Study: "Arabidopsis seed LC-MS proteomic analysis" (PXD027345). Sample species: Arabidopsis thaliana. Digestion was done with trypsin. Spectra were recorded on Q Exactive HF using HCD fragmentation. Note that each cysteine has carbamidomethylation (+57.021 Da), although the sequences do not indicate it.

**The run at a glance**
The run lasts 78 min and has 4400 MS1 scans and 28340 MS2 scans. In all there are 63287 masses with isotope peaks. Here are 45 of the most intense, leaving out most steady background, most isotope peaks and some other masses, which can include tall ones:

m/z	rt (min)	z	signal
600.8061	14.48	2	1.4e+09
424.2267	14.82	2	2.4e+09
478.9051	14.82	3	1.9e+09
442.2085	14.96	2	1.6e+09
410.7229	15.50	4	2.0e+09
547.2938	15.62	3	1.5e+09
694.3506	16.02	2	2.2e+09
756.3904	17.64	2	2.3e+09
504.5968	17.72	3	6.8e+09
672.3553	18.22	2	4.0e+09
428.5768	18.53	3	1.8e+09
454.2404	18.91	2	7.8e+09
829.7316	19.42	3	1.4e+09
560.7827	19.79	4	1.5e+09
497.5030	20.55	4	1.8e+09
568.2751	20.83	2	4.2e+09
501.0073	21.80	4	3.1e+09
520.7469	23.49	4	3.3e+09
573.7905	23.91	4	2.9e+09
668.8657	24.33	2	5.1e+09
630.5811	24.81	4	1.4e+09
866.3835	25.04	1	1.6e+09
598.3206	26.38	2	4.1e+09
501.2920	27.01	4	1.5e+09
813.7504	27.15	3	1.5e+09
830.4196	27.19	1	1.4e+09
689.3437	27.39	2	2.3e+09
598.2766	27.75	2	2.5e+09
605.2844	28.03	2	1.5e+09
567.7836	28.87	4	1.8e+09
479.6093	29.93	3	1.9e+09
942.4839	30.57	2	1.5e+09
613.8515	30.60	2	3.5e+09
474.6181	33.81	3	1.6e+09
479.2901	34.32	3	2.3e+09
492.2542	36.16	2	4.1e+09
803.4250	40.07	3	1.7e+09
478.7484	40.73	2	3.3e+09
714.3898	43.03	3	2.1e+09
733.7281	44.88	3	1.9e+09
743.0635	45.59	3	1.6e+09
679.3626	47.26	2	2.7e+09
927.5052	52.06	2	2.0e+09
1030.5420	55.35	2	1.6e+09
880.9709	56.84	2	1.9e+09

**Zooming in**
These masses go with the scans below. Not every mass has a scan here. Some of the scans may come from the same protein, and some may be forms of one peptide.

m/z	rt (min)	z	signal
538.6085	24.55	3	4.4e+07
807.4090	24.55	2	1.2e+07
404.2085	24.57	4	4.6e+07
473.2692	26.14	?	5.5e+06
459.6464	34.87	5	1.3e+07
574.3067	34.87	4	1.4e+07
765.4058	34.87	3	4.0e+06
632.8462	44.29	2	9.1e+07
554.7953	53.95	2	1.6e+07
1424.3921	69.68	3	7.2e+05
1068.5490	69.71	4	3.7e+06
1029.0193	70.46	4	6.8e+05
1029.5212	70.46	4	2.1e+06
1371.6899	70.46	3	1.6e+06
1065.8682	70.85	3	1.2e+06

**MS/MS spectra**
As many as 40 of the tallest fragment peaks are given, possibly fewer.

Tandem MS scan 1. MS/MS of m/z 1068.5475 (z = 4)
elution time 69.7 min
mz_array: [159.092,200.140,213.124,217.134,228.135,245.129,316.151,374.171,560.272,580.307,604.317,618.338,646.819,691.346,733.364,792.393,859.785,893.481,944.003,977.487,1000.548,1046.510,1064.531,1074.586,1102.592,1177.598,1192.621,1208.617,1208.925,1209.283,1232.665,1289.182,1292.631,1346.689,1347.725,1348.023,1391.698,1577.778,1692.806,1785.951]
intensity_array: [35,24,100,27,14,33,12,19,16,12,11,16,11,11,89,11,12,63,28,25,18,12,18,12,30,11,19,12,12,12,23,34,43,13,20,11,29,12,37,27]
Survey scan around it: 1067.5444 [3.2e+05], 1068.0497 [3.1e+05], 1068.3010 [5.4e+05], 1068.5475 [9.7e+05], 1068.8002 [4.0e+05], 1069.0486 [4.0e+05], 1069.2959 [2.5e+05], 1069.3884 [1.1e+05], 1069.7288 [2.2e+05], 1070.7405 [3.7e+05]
Top candidate: RTNVFDPFSLDVWDPFEGFLTPGLTNAPAKDVAAFTNAK isolated at M+2
How sure: 0.90
Matched peaks: imm W (159.092), y2-H2O (200.140), int(PF-CO) (217.134), int(PF) (245.129), int(SLD) (316.151), int(PFE) (374.171), int(PFSLD) (560.272), y5 (580.307), b5 (618.338), b11^2 (646.819), int(PFEGFL) (691.346), b6 (733.364), y25^3 (859.785), y18^2 (893.481), y19^2 (944.003), b8 (977.487), y20^2 (1000.548), b9-H2O (1046.510), y22^2 (1102.592), b10 (1177.598), y12 (1232.665), y25^2 (1289.182), b11 (1292.631), y26^2 (1346.689), b12 (1391.698), b13 (1577.778), b14 (1692.806), y18 (1785.951)

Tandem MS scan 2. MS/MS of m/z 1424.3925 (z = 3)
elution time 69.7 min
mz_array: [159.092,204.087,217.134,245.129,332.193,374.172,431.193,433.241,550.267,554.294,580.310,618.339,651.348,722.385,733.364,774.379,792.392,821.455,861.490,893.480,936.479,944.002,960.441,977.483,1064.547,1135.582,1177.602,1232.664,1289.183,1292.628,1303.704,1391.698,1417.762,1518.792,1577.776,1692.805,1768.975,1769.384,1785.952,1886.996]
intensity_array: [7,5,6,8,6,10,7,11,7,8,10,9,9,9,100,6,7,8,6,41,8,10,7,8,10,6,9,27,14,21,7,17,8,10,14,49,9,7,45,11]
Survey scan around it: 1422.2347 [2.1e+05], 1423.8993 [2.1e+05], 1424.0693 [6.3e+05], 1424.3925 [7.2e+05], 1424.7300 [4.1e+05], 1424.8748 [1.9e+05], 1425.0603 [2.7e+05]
Top candidate: RTNVFDPFSLDVWDPFEGFLTPGLTNAPAKDVAAFTNAK isolated at M+2
How sure: 0.99
Matched peaks: imm W (159.092), int(PF-CO) (217.134), int(PF) (245.129), y3 (332.193), int(PFE) (374.172), int(PFEG) (431.193), y4 (433.241), int(PGLTNA) (554.294), y5 (580.310), b5 (618.339), y6 (651.348), y7 (722.385), b6 (733.364), y8 (821.455), y18^2 (893.480), y9 (936.479), y19^2 (944.002), b8 (977.483), b10 (1177.602), y12 (1232.664), y25^2 (1289.183), b11 (1292.628), y13 (1303.704), b12 (1391.698), y15 (1518.792), b13 (1577.776), b14 (1692.805), y18 (1785.952), y19 (1886.996)

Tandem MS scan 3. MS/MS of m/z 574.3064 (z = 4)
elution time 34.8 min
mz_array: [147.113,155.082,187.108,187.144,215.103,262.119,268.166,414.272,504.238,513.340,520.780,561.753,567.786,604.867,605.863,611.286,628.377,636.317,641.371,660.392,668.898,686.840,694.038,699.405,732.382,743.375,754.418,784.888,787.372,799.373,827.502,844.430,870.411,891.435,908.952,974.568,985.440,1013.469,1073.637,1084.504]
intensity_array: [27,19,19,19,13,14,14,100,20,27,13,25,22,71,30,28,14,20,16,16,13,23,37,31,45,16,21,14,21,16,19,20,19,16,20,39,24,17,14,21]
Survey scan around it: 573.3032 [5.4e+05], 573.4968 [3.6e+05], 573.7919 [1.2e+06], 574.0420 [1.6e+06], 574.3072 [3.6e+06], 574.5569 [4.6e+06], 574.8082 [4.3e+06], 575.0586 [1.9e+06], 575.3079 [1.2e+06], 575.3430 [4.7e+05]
Top candidate: VDWRETPEAHVFKADVPGLK
How sure: 0.99
Matched peaks: y1 (147.113), int(PG) (155.082), a2 (187.108), b2 (215.103), int(PGL) (268.166), y4 (414.272), y5 (513.340), y18^4 (520.780), b10^2 (611.286), y12^2 (641.371), y18^3 (694.038), y7 (699.405), y19^3 (732.382), y14^2 (754.418), b6 (787.372), y8 (827.502), b15^2 (891.435), y9 (974.568), b8 (1013.469), y10 (1073.637), b9 (1084.504)

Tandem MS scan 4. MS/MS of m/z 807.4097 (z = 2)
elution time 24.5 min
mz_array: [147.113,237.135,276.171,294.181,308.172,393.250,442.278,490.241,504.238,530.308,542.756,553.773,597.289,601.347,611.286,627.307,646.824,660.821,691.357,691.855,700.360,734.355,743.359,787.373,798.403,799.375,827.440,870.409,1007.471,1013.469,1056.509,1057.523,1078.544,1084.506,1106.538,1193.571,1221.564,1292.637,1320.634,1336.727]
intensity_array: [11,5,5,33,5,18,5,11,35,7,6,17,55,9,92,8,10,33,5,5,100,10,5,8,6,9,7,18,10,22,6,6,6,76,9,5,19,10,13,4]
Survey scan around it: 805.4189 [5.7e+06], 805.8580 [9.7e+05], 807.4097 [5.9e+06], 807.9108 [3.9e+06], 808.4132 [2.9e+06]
Compared with scan 3, this peptide measures about 680.39 Da lighter. The peaks in common include that scan's b6, b8, b9, b10^2 and y1. Shifted by that mass: that scan's y9 to 294.181 (y2 here), y10 to 393.250 (y3 here).
Top candidate: VDWRETPEAHVFK
How sure: 0.99
Matched peaks: y1 (147.113), int(HV) (237.135), y2-H2O (276.171), y2 (294.181), int(AHV) (308.172), y3 (393.250), y4 (530.308), b9^2 (542.756), y5 (601.347), b10^2 (611.286), b11^2 (660.821), y11-H2O^2 (691.357), y11-H2O^2+i (691.855), y11^2 (700.360), b12^2 (734.355), b6 (787.373), p-H2O^2 (798.403), y7 (827.440), b8 (1013.469), a9 (1056.509), y9 (1057.523), b9 (1084.506), a10 (1193.571), b10 (1221.564), a11 (1292.637), b11 (1320.634)

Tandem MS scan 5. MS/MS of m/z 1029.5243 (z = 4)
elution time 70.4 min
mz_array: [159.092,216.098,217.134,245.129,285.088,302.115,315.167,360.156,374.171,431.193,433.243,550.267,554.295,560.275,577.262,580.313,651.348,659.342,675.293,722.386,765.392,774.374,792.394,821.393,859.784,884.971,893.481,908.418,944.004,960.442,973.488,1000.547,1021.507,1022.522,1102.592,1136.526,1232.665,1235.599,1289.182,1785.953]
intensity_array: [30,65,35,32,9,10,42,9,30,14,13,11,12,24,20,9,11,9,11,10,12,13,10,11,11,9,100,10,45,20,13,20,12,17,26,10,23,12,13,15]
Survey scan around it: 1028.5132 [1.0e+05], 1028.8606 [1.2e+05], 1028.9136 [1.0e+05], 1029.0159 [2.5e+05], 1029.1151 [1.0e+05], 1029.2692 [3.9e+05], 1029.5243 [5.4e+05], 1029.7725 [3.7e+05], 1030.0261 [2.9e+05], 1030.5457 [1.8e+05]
Top candidate: TNVFDPFSLDVWDPFEGFLTPGLTNAPAKDVAAFTNAK isolated at M+2
How sure: 0.90
Matched peaks: imm W (159.092), b2 (216.098), int(PF-CO) (217.134), int(PF) (245.129), int(WD) (302.115), b3 (315.167), int(FDP) (360.156), int(PFE) (374.171), int(PFEG) (431.193), y4 (433.243), int(PGLTNA) (554.295), int(PFSLD) (560.275), b5 (577.262), y5 (580.313), y6 (651.348), int(PFSLDV) (659.342), y7 (722.386), b7 (821.393), y25^3 (859.784), y18-NH3^2 (884.971), y18^2 (893.481), b8 (908.418), y19^2 (944.004), y20^2 (1000.547), b9 (1021.507), y22^2 (1102.592), b10 (1136.526), y12 (1232.665), b11 (1235.599), y25^2 (1289.182), y18 (1785.953)

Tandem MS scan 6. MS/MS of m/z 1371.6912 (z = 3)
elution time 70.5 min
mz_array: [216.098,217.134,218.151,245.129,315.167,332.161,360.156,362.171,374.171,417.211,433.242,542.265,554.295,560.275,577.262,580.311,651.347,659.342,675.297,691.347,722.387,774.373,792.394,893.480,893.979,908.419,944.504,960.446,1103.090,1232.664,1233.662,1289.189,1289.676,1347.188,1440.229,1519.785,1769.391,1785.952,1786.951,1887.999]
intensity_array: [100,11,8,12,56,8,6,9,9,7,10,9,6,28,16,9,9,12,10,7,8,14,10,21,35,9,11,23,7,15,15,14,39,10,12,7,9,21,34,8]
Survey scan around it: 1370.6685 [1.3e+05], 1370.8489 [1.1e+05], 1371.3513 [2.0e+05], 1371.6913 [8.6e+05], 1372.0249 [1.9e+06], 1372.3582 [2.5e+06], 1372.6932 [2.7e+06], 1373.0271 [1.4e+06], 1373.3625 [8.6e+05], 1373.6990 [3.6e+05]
Top candidate: TNVFDPFSLDVWDPFEGFLTPGLTNAPAKDVAAFTNAK
How sure: 0.90
Matched peaks: b2 (216.098), int(PF-CO) (217.134), y2 (218.151), int(PF) (245.129), b3 (315.167), int(PFS) (332.161), int(FDP) (360.156), int(VFD) (362.171), int(PFE) (374.171), y4 (433.242), int(PGLTNA) (554.295), int(PFSLD) (560.275), b5 (577.262), y5 (580.311), y6 (651.347), int(PFSLDV) (659.342), int(PFEGFL) (691.347), y7 (722.387), y18^2 (893.480), y18^2+i (893.979), b8 (908.419), y12 (1232.664), y12+i (1233.662), y18 (1785.952), y18+i (1786.951)

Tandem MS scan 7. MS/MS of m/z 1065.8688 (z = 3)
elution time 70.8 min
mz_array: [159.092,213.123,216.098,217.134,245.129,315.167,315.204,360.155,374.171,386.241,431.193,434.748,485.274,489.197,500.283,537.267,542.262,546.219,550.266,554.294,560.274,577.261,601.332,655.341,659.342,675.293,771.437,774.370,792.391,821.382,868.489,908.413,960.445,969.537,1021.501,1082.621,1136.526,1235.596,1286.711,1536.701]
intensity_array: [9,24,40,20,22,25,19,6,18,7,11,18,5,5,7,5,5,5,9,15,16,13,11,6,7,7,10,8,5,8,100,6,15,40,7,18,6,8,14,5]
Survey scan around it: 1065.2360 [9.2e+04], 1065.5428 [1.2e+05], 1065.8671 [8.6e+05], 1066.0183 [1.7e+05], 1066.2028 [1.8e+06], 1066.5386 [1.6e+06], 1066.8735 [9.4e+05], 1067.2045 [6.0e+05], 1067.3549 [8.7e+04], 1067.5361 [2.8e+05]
Relative to scan 6, this peptide measures about 917.47 Da lighter. The peaks in common include that scan's b2, b3, b5 and b8. Moved by the same mass, divided by the ion's charge: scan 6's y12 to 315.204 (y3 here), y18 to 868.489 (y9 here), y18^2 to 434.748 (y9^2 here).
Top candidate: TNVFDPFSLDVWDPFEGFLTPGLTNAPAK
How sure: 0.99
Matched peaks: imm W (159.092), b2 (216.098), int(PF-CO) (217.134), int(PF) (245.129), b3 (315.167), y3 (315.204), int(FDP) (360.155), int(PFE) (374.171), y4 (386.241), int(PFEG) (431.193), y9^2 (434.748), y10^2 (485.274), int(DPFE) (489.197), y5 (500.283), int(PGLTNA) (554.294), int(PFSLD) (560.274), b5 (577.261), y6 (601.332), int(PFSLDV) (659.342), y8 (771.437), b7 (821.382), y9 (868.489), b8 (908.413), y10 (969.537), b9 (1021.501), y11 (1082.621), b10 (1136.526), b11 (1235.596), y13 (1286.711), b13 (1536.701)

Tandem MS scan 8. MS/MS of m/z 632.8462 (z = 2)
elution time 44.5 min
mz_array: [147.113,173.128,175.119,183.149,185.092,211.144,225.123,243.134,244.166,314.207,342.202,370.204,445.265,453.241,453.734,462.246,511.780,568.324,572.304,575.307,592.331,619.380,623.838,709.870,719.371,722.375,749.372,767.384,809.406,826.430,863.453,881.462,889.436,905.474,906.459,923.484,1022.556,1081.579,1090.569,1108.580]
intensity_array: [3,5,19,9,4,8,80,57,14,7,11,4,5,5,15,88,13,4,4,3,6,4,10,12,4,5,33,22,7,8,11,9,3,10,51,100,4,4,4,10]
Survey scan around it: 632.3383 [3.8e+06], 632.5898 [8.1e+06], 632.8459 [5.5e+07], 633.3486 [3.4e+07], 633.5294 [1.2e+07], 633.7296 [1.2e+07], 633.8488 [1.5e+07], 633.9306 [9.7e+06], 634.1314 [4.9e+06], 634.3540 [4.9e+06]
Top candidate: [Acetyl]-SLVPSFFGGRR
How sure: 0.99
Matched peaks: y1 (175.119), int(PS) (185.092), b2-H2O (225.123), b2 (243.134), a3 (314.207), b3 (342.202), y6^2 (370.204), y4 (445.265), y8-H2O^2 (453.241), y8-NH3^2 (453.734), y8^2 (462.246), y9^2 (511.780), y10^2 (568.324), y5-NH3 (575.307), y5 (592.331), p-H2O^2 (623.838), y6-NH3 (722.375), y7-NH3 (809.406), y7 (826.430), y8-H2O (905.474), y8-NH3 (906.459), y8 (923.484), y9 (1022.556), b10 (1090.569)

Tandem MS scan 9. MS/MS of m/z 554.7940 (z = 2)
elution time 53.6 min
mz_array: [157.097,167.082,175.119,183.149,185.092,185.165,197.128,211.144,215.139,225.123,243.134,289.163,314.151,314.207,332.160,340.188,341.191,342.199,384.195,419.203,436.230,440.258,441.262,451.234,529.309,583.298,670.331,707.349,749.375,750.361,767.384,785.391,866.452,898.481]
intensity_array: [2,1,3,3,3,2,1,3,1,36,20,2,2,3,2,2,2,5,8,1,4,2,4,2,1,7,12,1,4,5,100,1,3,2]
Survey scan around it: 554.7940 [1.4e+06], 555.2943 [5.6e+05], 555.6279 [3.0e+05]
Against scan 8, the neutral mass is about 156.10 Da lighter. Shared peaks include that scan's b2, b3 and y1. Shifted by that mass, divided by the ion's charge: scan 8's y4 to 289.163 (y3 here), y5 to 436.230 (y4 here), y7 to 670.331 (y6 here), y8 to 767.384 (y7 here), y8^2 to 384.195 (y7^2 here).
Top candidate: [Acetyl]-SLVPSFFGGR
How sure: 0.99
Matched peaks: int(PS-CO) (157.097), int(PS-H2O) (167.082), y1 (175.119), int(PS) (185.092), int(VP) (197.128), a2 (215.139), b2-H2O (225.123), b2 (243.134), y3 (289.163), int(PSF-H2O) (314.151), a3 (314.207), int(PSF) (332.160), b3 (342.199), y7^2 (384.195), y4-NH3 (419.203), y4 (436.230), y5 (583.298), y6 (670.331), y7-H2O (749.375), y7-NH3 (750.361), y7 (767.384), y8 (866.452)

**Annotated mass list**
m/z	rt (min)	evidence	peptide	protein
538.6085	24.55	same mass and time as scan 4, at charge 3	VDWRETPEAHVFK	HSP17.4A (or a close relative)
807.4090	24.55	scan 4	VDWRETPEAHVFK	HSP17.4A (or a close relative)
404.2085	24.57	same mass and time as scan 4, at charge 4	VDWRETPEAHVFK	HSP17.4A (or a close relative)
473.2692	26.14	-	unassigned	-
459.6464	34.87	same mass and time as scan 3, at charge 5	VDWRETPEAHVFKADVPGLK	HSP17.4A
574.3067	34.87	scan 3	VDWRETPEAHVFKADVPGLK	HSP17.4A
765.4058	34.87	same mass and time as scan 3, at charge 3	VDWRETPEAHVFKADVPGLK	HSP17.4A
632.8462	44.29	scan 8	[Acetyl]-SLVPSFFGGRR	HSP17.4A
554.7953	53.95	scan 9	[Acetyl]-SLVPSFFGGR	HSP17.4A
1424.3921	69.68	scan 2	RTNVFDPFSLDVWDPFEGFLTPGLTNAPAKDVAAFTNAK isolated at M+2	HSP17.4A
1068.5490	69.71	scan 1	RTNVFDPFSLDVWDPFEGFLTPGLTNAPAKDVAAFTNAK isolated at M+2	HSP17.4A
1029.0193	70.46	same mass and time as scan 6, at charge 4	TNVFDPFSLDVWDPFEGFLTPGLTNAPAKDVAAFTNAK	HSP17.4A
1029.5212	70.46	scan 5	TNVFDPFSLDVWDPFEGFLTPGLTNAPAKDVAAFTNAK isolated at M+2	HSP17.4A
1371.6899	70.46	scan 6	TNVFDPFSLDVWDPFEGFLTPGLTNAPAKDVAAFTNAK	HSP17.4A
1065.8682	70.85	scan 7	TNVFDPFSLDVWDPFEGFLTPGLTNAPAK	HSP17.4A

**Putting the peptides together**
- Scans 1, 2, 3, 4, 5, 6, 7, 8 and 9: 7 peptides of 17.4 kDa class I heat shock protein (HSP17.4A, P19036). These scans cover residues 2-70 of its 156 residues. 1 of the peptides could also come from a close relative.